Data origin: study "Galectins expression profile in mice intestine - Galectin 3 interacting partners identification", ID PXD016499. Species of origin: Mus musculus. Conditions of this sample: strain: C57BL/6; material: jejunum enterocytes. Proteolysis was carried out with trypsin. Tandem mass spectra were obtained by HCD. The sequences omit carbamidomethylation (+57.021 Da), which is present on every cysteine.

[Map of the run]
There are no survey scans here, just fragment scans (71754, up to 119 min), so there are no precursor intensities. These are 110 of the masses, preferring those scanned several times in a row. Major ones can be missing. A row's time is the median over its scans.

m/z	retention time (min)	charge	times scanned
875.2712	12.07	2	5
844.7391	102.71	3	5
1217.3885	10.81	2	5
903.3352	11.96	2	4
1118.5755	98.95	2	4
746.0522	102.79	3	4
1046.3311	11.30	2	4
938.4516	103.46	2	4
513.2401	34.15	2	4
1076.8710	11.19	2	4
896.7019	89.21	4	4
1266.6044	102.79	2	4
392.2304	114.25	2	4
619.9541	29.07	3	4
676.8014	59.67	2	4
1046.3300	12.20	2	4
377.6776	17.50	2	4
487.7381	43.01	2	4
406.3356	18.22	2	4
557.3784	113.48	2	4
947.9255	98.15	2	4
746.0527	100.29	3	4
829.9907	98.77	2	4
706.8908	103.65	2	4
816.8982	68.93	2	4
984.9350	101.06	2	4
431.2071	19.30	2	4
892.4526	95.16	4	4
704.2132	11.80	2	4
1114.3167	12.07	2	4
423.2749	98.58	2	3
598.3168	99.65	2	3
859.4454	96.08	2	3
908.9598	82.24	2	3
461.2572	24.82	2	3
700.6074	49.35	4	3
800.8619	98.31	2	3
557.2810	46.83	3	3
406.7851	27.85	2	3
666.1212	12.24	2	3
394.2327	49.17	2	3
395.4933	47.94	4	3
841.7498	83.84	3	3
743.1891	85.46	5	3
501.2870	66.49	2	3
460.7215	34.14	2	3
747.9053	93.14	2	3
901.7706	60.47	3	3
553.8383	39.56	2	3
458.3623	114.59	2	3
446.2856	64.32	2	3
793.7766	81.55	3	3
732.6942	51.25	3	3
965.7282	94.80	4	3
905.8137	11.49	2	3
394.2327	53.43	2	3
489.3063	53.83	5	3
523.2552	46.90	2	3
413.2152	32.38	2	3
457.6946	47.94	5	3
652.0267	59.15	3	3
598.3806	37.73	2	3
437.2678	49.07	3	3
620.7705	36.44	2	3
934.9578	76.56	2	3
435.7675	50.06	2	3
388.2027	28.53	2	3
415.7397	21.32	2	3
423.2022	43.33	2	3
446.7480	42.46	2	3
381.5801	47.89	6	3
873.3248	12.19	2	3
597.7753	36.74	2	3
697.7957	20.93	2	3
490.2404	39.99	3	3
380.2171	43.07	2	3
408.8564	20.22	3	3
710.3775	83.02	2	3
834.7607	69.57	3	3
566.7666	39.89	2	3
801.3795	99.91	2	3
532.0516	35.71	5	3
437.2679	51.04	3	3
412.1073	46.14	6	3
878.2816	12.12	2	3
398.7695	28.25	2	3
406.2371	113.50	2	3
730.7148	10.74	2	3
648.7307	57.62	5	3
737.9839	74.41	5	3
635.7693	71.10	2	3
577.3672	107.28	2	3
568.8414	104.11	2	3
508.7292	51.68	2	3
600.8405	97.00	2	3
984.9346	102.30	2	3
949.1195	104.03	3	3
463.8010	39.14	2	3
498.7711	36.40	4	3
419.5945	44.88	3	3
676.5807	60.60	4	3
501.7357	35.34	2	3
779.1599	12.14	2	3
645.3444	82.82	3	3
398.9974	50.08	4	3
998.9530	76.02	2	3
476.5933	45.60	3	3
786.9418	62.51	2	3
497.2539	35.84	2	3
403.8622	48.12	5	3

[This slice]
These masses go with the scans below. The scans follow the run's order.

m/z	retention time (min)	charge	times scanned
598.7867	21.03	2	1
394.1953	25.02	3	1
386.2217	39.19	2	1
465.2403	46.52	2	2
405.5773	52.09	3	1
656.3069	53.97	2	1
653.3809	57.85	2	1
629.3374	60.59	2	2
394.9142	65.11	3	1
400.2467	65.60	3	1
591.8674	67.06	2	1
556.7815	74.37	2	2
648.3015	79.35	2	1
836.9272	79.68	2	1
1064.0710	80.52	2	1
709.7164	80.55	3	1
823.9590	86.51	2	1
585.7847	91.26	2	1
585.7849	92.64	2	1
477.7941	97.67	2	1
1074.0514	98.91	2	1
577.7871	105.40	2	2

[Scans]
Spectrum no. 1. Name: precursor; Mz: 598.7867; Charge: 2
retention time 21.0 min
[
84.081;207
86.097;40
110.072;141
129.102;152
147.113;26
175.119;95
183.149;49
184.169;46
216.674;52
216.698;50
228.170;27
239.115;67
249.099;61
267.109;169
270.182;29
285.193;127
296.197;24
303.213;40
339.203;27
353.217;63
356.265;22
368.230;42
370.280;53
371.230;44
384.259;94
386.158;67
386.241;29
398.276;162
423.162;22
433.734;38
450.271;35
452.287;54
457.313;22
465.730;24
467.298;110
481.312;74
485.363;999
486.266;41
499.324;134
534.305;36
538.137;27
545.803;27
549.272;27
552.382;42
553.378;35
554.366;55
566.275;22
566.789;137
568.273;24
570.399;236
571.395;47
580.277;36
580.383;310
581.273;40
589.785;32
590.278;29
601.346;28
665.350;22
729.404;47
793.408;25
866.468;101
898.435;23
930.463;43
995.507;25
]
Marked peaks: immonium L/I = 86.097 | immonium H = 110.072 | y1 = 175.119 | a2 = 239.115 | b2-H2O = 249.099 | b2 = 267.109 | b3-H2O = 386.158 | y7-CH4SO²⁺ = 433.734 | y7²⁺ = 465.730 | y4 = 566.275 | precursor-CH4SO²⁺ = 566.789 | precursor-H2O²⁺ = 589.785 | precursor-NH3²⁺ = 590.278 | y5-CH4SO = 601.346 | y5 = 665.350 | y6-CH4SO = 729.404 | y6 = 793.408 | y7-CH4SO = 866.468 | y7 = 930.463 | y8-CH4SO = 995.507
Ranked matches:
1. HEHQVM[Oxidation]LMR	55%
2. HEHQVMLM[Oxidation]R	40%

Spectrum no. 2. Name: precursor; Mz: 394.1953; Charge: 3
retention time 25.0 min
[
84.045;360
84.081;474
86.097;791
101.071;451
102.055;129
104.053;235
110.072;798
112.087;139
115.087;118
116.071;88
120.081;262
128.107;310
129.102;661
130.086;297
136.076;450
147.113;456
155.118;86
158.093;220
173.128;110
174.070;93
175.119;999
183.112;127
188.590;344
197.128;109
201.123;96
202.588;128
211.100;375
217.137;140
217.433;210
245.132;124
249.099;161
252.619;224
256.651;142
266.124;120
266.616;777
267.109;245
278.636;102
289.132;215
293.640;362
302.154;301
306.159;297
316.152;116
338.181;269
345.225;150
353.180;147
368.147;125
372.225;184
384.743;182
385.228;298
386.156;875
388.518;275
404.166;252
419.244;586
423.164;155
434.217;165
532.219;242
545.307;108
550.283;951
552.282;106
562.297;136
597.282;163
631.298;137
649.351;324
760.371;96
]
Marked peaks: immonium E-H2O = 84.045 | immonium L/I = 86.097 | immonium Q = 101.071 | immonium E = 102.055 | immonium M = 104.053 | immonium H = 110.072 | immonium R-NH3 = 112.087 | y1-NH3 = 158.093 | y1 = 175.119 | b3²⁺ = 202.588 | int ML-CO = 217.137 | int ML = 245.132 | b2-H2O = 249.099 | int HQ = 266.124 | b4²⁺ = 266.616 | b2 = 267.109 | y2-NH3 = 289.132 | y2 = 306.159 | b5²⁺ = 316.152 | b3-H2O = 386.156 | precursor-NH3³⁺ = 388.518 | b3 = 404.166 | y3 = 419.244 | b4 = 532.219 | y4 = 550.283 | b5 = 631.298 | y5 = 649.351
Ranked matches:
1. HEHQVMLMR	99%

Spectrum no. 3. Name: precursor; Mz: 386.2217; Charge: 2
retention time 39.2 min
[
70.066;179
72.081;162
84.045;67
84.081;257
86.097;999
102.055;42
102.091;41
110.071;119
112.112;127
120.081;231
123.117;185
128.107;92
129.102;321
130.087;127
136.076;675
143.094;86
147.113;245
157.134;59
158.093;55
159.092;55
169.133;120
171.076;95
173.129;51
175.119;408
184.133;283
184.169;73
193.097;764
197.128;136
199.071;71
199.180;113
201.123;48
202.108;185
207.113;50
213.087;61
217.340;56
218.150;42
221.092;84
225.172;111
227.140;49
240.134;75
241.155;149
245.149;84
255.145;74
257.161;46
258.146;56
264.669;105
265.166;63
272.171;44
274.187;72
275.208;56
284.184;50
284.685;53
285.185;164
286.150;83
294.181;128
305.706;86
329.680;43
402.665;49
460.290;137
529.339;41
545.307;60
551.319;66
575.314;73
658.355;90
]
Marked peaks: immonium P = 70.066 | immonium L/I = 86.097 | y1-NH3 = 158.093 | y1 = 175.119 | b2-H2O = 197.128 | y2-NH3 = 255.145 | y2 = 272.171 | y6²⁺ = 329.680 | y6 = 658.355
Ranked matches:
1. ITDLGPR	75%

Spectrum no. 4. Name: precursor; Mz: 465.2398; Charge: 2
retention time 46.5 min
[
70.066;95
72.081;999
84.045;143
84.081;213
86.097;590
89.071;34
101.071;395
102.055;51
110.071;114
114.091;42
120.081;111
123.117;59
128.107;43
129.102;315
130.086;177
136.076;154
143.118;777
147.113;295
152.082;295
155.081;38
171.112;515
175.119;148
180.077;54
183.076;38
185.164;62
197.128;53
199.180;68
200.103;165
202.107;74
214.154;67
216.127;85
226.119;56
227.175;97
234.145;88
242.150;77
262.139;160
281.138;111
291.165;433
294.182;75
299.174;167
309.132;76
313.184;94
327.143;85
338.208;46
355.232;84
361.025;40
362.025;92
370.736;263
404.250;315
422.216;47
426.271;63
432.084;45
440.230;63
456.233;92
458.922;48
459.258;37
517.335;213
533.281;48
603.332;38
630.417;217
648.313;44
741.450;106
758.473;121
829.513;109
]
Marked peaks: immonium V = 72.081 | immonium E-H2O = 84.045 | immonium K-NH3 = 84.081 | immonium L/I = 86.097 | immonium E = 102.055 | immonium H = 110.071 | immonium F = 120.081 | y1-H2O = 129.102 | y1-NH3 = 130.086 | y1 = 147.113 | a1 = 152.082 | b1 = 180.077 | y2 = 262.139 | b2-H2O = 309.132 | b2 = 327.143 | b3-H2O = 422.216 | b3 = 440.230 | precursor-H2O²⁺ = 456.233 | y5 = 603.332
Ranked matches:
1. [Acetyl]-HFLVEDK	55%

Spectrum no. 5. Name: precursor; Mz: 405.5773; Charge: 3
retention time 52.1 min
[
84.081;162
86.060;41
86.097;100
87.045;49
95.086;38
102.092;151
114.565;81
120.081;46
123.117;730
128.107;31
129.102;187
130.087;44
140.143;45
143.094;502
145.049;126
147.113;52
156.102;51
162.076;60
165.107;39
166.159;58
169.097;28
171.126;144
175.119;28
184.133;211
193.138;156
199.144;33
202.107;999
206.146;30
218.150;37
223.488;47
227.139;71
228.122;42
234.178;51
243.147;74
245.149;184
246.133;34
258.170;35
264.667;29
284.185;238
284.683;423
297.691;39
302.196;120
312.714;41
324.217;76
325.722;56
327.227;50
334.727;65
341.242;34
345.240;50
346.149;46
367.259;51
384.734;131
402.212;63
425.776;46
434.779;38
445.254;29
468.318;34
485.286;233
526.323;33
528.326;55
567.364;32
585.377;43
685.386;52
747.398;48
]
Marked peaks: none made
Ranked matches: unidentified

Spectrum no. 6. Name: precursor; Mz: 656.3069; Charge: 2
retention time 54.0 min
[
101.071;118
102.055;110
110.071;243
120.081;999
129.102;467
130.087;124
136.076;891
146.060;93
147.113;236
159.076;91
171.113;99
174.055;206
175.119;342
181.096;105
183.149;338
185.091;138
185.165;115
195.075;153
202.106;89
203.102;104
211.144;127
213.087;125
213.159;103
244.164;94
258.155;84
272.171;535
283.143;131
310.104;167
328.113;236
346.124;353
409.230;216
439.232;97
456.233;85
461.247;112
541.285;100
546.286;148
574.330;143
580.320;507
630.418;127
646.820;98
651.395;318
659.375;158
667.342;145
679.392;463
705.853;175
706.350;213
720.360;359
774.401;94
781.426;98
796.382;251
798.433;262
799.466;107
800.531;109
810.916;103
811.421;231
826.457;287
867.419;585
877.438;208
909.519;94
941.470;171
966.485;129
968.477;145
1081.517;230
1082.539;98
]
Marked peaks: a1 = 102.055 | immonium Y = 136.076 | y1 = 175.119 | a2 = 203.102 | b2-H2O = 213.087 | y2-H2O = 258.155 | b3-H2O = 328.113 | b3 = 346.124 | y3 = 439.232 | y5 = 667.342 | y6 = 796.382 | y7 = 867.419 | y8 = 966.485 | y9 = 1081.517
Ranked matches:
1. [Acetyl]-STDVAEEVYTR	85%

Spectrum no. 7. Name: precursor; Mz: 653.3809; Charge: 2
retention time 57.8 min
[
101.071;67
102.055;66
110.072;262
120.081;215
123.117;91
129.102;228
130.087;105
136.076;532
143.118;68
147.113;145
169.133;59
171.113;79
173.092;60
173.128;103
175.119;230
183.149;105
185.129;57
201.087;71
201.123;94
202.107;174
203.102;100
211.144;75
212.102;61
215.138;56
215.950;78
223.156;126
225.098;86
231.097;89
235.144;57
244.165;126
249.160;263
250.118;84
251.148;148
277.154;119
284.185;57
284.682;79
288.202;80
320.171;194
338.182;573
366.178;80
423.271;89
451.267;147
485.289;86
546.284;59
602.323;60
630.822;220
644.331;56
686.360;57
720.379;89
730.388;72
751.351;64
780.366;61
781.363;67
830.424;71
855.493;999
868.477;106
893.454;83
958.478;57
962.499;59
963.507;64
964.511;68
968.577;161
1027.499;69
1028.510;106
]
Marked peaks: immonium E = 102.055 | immonium H = 110.072 | a2 = 173.128 | y1 = 175.119 | b2 = 201.123 | y2 = 288.202 | b3-H2O = 320.171 | b3 = 338.182 | a4 = 423.271 | b4 = 451.267 | y4 = 546.284 | y7 = 855.493 | y8 = 968.577
Ranked matches:
1. ISHLPLVEELR	99%

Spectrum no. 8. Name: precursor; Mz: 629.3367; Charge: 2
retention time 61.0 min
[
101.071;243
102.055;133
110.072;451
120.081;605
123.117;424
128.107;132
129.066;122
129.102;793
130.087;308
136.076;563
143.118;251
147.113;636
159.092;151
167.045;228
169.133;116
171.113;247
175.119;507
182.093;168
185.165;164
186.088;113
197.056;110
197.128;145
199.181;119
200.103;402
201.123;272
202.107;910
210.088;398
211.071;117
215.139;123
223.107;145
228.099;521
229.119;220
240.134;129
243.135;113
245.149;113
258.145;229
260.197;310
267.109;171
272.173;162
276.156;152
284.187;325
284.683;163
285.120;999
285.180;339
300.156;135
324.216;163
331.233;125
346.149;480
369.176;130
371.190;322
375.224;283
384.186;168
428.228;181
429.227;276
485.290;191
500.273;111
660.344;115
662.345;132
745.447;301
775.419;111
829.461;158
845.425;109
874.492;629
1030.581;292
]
Marked peaks: immonium E = 102.055 | a1 = 129.066 | y1-H2O = 129.102 | y1-NH3 = 130.087 | y1 = 147.113 | a2 = 200.103 | b2-H2O = 210.088 | b2-NH3 = 211.071 | b2 = 228.099 | y2-H2O = 258.145 | b3-H2O = 267.109 | y2 = 276.156 | b3 = 285.120 | y3 = 375.224 | b4 = 384.186 | y7 = 745.447 | y8 = 874.492 | y10 = 1030.581
Ranked matches:
1. [Acetyl]-NAGVEGSLIVEK	65%

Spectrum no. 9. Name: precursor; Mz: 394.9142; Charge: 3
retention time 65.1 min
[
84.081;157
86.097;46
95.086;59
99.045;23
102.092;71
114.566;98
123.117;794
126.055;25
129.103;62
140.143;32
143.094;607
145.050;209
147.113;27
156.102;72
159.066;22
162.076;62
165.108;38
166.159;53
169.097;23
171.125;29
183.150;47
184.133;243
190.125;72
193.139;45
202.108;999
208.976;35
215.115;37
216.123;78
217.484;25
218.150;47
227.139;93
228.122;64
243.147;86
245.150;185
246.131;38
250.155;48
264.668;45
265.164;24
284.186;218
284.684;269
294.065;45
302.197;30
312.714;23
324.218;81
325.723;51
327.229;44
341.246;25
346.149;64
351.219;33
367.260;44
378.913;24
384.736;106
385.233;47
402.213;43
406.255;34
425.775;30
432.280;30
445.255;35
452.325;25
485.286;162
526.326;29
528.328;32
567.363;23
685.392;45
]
Marked peaks: none made
Ranked matches: no peptide assigned

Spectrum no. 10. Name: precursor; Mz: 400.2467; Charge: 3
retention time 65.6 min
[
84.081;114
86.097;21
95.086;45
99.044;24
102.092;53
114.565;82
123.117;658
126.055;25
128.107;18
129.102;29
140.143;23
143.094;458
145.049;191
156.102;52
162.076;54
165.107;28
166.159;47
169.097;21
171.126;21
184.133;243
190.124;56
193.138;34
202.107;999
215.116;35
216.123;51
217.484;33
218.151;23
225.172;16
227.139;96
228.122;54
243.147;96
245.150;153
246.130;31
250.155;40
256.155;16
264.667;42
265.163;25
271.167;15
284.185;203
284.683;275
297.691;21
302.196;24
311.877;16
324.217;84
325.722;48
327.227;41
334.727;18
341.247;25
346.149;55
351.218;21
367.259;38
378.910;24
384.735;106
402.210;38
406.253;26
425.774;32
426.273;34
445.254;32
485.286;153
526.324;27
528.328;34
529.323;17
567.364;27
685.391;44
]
Marked peaks: none made
Ranked matches: not identified

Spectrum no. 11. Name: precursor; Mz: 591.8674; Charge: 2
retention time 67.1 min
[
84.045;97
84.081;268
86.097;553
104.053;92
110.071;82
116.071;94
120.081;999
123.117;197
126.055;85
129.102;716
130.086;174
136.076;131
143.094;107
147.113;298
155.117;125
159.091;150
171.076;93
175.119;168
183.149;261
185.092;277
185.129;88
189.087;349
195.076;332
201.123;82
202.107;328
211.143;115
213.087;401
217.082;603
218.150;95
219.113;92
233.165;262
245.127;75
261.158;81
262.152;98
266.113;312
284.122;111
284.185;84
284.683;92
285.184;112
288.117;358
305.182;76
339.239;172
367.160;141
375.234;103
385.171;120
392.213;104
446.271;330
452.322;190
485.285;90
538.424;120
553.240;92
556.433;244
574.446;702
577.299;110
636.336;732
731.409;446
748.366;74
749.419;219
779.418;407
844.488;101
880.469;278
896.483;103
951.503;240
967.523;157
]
Marked peaks: immonium K-NH3 = 84.081 | immonium L/I = 86.097 | immonium M = 104.053 | y1-H2O = 129.102 | y1-NH3 = 130.086 | y1 = 147.113 | a2 = 183.149 | y2-NH3 = 201.123 | b2 = 211.143 | y2 = 218.150 | b3 = 339.239 | b4 = 452.322 | y7 = 731.409 | y8 = 844.488
Ranked matches:
1. [Delta:H(2)C(2)]-ALKIPAMTIAK	60%

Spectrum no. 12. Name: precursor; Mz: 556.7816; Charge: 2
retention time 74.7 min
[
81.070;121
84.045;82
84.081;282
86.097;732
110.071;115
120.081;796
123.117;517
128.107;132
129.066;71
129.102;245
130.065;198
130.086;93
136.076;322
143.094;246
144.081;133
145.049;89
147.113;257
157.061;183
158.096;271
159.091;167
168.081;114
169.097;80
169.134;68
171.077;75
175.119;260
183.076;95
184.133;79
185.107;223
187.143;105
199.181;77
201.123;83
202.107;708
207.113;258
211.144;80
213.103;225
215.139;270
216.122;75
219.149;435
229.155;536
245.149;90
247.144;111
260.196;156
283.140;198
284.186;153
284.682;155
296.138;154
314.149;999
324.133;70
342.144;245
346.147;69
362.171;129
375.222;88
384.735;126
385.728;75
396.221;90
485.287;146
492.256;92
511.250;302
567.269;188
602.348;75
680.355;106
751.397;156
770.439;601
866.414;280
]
Marked peaks: immonium L/I = 86.097 | immonium F = 120.081 | y1 = 175.119 | a2 = 219.149 | b2 = 247.144 | b3 = 362.171 | y4 = 567.269 | y5 = 680.355 | y6 = 751.397 | y7 = 866.414
Ranked matches:
1. VFDAIMNFR	99%

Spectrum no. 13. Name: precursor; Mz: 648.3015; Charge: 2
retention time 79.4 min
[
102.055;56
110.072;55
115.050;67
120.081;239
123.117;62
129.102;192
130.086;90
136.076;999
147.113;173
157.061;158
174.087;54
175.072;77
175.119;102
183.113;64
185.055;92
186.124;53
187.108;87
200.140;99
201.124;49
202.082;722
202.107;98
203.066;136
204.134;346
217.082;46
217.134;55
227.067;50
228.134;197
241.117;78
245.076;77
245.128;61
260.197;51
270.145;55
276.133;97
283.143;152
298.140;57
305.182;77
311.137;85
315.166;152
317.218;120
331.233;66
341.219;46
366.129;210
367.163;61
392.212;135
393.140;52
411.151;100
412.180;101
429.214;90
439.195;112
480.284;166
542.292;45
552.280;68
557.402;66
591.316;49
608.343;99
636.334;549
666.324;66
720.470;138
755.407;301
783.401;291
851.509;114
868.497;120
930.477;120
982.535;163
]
Marked peaks: immonium F = 120.081 | y1-H2O = 129.102 | y1-NH3 = 130.086 | immonium Y = 136.076 | y1 = 147.113 | a2 = 175.072 | b2-H2O = 185.055 | y2-H2O = 186.124 | y2-NH3 = 187.108 | b2 = 203.066 | y2 = 204.134 | int FP-CO = 217.134 | int FP = 245.128 | y5²⁺ = 270.145 | int YF-CO = 283.143 | y3 = 305.182 | int YF = 311.137 | b3 = 366.129 | y4 = 392.212 | y6 = 636.334 | y7 = 783.401 | y8 = 930.477
Ranked matches:
1. SDYFFPFSTGK	99%
Further peaks fit a co-eluting peptide: SNLNIFQYIGK [z=2] - b2 = 202.082 | b3 = 315.166 | y3 = 317.218 | y4 = 480.284 | b5 = 542.292 | y5 = 608.343 | y6 = 755.407 | y7 = 868.497 | y8 = 982.535

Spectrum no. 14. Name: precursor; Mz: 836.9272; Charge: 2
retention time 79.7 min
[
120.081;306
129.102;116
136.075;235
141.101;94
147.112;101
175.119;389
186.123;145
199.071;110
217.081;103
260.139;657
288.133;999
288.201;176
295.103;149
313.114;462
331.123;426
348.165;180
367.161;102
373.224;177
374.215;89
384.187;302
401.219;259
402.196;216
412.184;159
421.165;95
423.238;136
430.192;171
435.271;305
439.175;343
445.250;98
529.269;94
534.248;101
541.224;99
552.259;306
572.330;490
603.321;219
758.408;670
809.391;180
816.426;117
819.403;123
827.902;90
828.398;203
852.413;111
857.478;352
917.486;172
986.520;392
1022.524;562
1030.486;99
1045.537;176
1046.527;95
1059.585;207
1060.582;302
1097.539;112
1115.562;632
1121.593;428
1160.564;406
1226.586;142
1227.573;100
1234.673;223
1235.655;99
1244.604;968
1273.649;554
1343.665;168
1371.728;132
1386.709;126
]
Marked peaks: immonium F = 120.081 | y1 = 175.119 | b3-H2O = 421.165 | y3 = 423.238 | int NVTD = 430.192 | b3 = 439.175 | b4-H2O = 534.248 | b4 = 552.259 | y7 = 852.413 | y9 = 1022.524 | y10 = 1121.593 | y11 = 1234.673 | y12 = 1371.728
Ranked matches:
1. [Acetyl]-VCHLVGINVTDFTR	65%

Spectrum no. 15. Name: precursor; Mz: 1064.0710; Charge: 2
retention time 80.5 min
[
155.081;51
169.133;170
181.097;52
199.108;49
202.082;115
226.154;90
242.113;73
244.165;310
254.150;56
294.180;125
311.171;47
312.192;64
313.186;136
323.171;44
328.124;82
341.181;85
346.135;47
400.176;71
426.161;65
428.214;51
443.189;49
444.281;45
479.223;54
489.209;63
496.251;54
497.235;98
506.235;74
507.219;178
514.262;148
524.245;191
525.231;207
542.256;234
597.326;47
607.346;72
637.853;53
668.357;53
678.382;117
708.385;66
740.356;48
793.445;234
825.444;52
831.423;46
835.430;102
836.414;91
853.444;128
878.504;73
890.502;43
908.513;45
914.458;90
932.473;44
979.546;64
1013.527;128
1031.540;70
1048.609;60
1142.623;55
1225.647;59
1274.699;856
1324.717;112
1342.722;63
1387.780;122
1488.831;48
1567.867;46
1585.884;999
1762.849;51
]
Marked peaks: int GP = 155.081 | int PT-H2O = 181.097 | int PT = 199.108 | b2 = 202.082 | y2-H2O = 226.154 | int SGP = 242.113 | y2 = 244.165 | int GPV = 254.150 | int PVP = 294.180 | int PTL = 312.192 | b4-H2O = 328.124 | int SGPV = 341.181 | b4 = 346.135 | b5-NH3 = 426.161 | b5 = 443.189 | y4 = 444.281 | a6 = 514.262 | b6-H2O = 524.245 | b6-NH3 = 525.231 | b6 = 542.256 | int PEGITV = 597.326 | y5 = 607.346 | y12²⁺ = 637.853 | y6 = 678.382 | b8 = 740.356 | y15²⁺ = 793.445 | a9 = 825.444 | b9-H2O = 835.430 | b9-NH3 = 836.414 | b9 = 853.444 | y8 = 878.504 | y10 = 1048.609 | y12 = 1274.699 | y13 = 1387.780 | y14 = 1488.831 | y15-H2O = 1567.867 | y15 = 1585.884
Ranked matches:
1. NSSGPVPTLPEGITVAYTVPK	99%

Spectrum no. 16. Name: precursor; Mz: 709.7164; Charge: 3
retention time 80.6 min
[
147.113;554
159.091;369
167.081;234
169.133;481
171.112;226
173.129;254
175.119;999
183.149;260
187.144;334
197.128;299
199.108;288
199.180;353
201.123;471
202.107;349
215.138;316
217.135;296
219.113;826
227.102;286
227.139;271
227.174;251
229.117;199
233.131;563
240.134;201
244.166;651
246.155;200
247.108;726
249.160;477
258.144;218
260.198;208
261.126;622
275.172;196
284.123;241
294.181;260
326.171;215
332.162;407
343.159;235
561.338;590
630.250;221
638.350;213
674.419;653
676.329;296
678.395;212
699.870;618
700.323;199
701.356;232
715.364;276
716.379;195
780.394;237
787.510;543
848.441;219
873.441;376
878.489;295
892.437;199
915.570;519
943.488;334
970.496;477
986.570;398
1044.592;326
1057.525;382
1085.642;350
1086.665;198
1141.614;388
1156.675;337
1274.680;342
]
The same neutral mass as scan 15, at another charge and at about the same time. The peaks in common include that scan's y2, y6, y8 and y12.
Marked peaks: y1 = 147.113 | y2-NH3 = 227.139 | y2 = 244.166 | y6 = 678.395 | y8 = 878.489 | y12 = 1274.680
Ranked matches:
1. NSSGPVPTLPEGITVAYTVPK	90%

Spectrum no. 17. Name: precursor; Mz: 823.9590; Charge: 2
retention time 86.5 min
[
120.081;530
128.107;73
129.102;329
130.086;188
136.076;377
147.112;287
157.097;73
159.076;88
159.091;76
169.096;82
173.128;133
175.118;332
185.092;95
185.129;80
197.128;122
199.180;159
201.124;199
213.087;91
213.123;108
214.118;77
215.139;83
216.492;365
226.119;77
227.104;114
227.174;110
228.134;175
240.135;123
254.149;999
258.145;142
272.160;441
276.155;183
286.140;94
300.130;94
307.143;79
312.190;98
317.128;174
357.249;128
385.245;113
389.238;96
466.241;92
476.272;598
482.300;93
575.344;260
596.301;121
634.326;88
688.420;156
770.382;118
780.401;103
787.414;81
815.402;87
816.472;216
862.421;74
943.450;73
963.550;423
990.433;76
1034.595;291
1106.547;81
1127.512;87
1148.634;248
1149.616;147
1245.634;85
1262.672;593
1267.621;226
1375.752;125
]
Marked peaks: immonium F = 120.081 | y1-H2O = 129.102 | y1-NH3 = 130.086 | y1 = 147.112 | b2 = 159.076 | int SL-CO = 173.128 | int LI-CO = 199.180 | int SL = 201.124 | int LI = 227.174 | int IN = 228.134 | b3-H2O = 254.149 | y2-H2O = 258.145 | b3 = 272.160 | y2 = 276.155 | int NNA = 300.130 | a4 = 357.249 | b4 = 385.245 | y3 = 389.238 | y4 = 476.272 | y5 = 575.344 | b6-NH3 = 596.301 | y6 = 688.420 | y7 = 816.472 | y8 = 963.550 | y9 = 1034.595 | y10 = 1148.634 | y11-NH3 = 1245.634 | y11 = 1262.672 | y12 = 1375.752
Ranked matches:
1. ASLINNAFQLVSIEK	99%

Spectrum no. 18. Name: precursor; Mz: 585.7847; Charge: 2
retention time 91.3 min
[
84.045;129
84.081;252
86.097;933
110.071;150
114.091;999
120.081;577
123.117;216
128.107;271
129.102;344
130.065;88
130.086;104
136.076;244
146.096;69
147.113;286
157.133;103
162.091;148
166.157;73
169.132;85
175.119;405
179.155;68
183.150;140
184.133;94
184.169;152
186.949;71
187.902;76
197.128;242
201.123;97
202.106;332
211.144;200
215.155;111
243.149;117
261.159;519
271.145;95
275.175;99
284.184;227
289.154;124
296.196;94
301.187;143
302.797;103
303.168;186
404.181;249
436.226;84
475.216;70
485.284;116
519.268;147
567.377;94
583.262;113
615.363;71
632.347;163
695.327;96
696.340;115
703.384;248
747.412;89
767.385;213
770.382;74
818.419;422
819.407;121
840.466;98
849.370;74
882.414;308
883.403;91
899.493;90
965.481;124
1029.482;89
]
Marked peaks: immonium L/I = 86.097 | a1 = 114.091 | immonium F = 120.081 | y1 = 175.119 | a2 = 261.159 | b2-H2O = 271.145 | b2 = 289.154 | b3 = 404.181 | y3 = 436.226 | b4 = 475.216 | y4-CH4SO = 519.268 | y4 = 583.262 | y5-CH4SO = 632.347 | y5 = 696.340 | y6-CH4SO = 703.384 | y6 = 767.385 | b7 = 849.370 | y7 = 882.414 | y8-CH4SO = 965.481 | y8 = 1029.482
Ranked matches:
1. [Acetyl]-VFDAIM[Oxidation]NFR	85%

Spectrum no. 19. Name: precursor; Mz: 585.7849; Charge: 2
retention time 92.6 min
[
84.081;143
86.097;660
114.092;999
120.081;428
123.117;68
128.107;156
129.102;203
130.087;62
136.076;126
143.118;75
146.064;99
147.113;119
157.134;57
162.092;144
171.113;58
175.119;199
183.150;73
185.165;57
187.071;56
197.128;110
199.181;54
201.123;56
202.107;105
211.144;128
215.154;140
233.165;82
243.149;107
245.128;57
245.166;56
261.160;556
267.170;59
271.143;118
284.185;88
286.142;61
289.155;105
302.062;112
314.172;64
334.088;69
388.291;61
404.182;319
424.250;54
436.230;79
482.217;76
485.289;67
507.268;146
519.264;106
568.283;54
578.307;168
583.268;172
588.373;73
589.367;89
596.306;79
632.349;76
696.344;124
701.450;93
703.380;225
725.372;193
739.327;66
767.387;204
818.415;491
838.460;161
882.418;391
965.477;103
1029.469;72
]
Same precursor as scan 18. Recurring here: scan 18's b2, b3, y1, y3, y4, y5, y6 and y7.
Marked peaks: immonium L/I = 86.097 | a1 = 114.092 | immonium F = 120.081 | y1 = 175.119 | int DA = 187.071 | a2 = 261.160 | b2-H2O = 271.143 | b2 = 289.155 | b3 = 404.182 | y3 = 436.230 | y4-CH4SO = 519.264 | y4 = 583.268 | y5-CH4SO = 632.349 | y5 = 696.344 | y6 = 767.387 | y7-CH4SO = 818.415 | y7 = 882.418
Ranked matches:
1. [Acetyl]-VFDAIM[Oxidation]NFR	85%

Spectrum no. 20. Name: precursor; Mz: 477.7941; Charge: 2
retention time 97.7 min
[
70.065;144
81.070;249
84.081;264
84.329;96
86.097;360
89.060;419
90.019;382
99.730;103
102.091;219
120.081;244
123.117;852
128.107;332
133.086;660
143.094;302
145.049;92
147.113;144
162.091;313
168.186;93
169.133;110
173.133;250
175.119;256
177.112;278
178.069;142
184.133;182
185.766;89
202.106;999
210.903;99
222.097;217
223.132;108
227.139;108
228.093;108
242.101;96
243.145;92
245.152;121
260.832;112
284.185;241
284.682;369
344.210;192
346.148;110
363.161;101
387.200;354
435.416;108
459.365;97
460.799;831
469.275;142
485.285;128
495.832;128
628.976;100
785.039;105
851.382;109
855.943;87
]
Marked peaks: none made
Ranked matches: none found

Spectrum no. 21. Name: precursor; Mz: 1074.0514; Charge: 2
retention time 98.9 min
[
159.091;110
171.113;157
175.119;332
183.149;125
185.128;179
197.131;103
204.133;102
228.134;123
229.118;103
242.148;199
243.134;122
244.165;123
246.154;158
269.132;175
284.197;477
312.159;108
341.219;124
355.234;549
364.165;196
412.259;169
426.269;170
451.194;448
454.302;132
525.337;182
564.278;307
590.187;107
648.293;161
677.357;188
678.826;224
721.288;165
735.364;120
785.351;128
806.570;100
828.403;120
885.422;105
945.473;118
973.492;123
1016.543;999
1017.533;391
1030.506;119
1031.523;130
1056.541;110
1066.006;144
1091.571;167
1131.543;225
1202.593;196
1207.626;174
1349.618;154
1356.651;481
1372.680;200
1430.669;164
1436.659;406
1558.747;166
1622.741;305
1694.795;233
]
Marked peaks: immonium W = 159.091 | b2 = 171.113 | int LA = 185.128 | y2 = 204.133 | int AVA = 242.148 | int EL = 243.134 | b3 = 284.197 | b4 = 355.234 | y3 = 364.165 | y4 = 451.194 | b5 = 454.302 | b6 = 525.337 | y5 = 564.278 | y6 = 677.357 | b9 = 945.473 | b10 = 1016.543 | b11 = 1131.543 | y11 = 1202.593 | y12 = 1349.618 | y13 = 1436.659 | y14-CH4SO = 1558.747 | y14 = 1622.741
Ranked matches:
1. GILAVAWSM[Oxidation]ADPELLLSCGK	99%

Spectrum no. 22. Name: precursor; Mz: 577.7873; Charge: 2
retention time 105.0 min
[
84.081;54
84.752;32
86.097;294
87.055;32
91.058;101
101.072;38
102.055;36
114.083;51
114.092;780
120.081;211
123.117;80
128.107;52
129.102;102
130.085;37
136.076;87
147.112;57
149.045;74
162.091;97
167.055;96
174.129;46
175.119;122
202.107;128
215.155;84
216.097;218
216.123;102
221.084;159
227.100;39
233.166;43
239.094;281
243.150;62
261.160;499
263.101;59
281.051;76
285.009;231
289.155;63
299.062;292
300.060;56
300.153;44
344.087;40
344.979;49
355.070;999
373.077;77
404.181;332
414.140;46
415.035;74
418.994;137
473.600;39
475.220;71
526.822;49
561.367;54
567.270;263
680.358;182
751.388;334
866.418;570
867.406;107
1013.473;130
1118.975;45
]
Against scan 18, the neutral mass is about 15.99 Da lighter. The peaks in common include scan 18's b2, b3, b4 and y1. Shifted by that mass: that scan's y4 to 567.270, y5 to 680.358, y6 to 751.388, y7 to 866.418.
Marked peaks: immonium L/I = 86.097 | immonium N = 87.055 | a1 = 114.092 | immonium F = 120.081 | y1 = 175.119 | a2 = 261.160 | int FD = 263.101 | b2 = 289.155 | int DAI = 300.153 | b3 = 404.181 | b4 = 475.220 | y4 = 567.270 | y5 = 680.358 | y6 = 751.388 | y7 = 866.418
Ranked matches:
1. [Acetyl]-VFDAIMNFR	85%

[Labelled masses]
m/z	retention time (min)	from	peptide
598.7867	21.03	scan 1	HEHQVM[Oxidation]LMR (site uncertain)
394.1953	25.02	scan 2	HEHQVMLMR
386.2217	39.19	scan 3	ITDLGPR (uncertain)
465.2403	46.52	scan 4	[Acetyl]-HFLVEDK (uncertain)
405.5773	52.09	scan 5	no label
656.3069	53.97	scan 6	[Acetyl]-STDVAEEVYTR
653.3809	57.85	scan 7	ISHLPLVEELR
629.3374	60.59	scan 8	[Acetyl]-NAGVEGSLIVEK (uncertain)
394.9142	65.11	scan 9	no label
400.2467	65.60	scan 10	no label
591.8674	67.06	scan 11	[Delta:H(2)C(2)]-ALKIPAMTIAK (uncertain)
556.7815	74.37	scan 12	VFDAIMNFR
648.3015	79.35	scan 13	SDYFFPFSTGK
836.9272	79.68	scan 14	[Acetyl]-VCHLVGINVTDFTR (uncertain)
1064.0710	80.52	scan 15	NSSGPVPTLPEGITVAYTVPK
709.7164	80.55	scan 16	NSSGPVPTLPEGITVAYTVPK
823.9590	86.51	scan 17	ASLINNAFQLVSIEK
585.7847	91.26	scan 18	[Acetyl]-VFDAIM[Oxidation]NFR
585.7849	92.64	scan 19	[Acetyl]-VFDAIM[Oxidation]NFR
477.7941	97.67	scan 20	no label
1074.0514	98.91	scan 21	GILAVAWSM[Oxidation]ADPELLLSCGK
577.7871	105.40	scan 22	[Acetyl]-VFDAIMNFR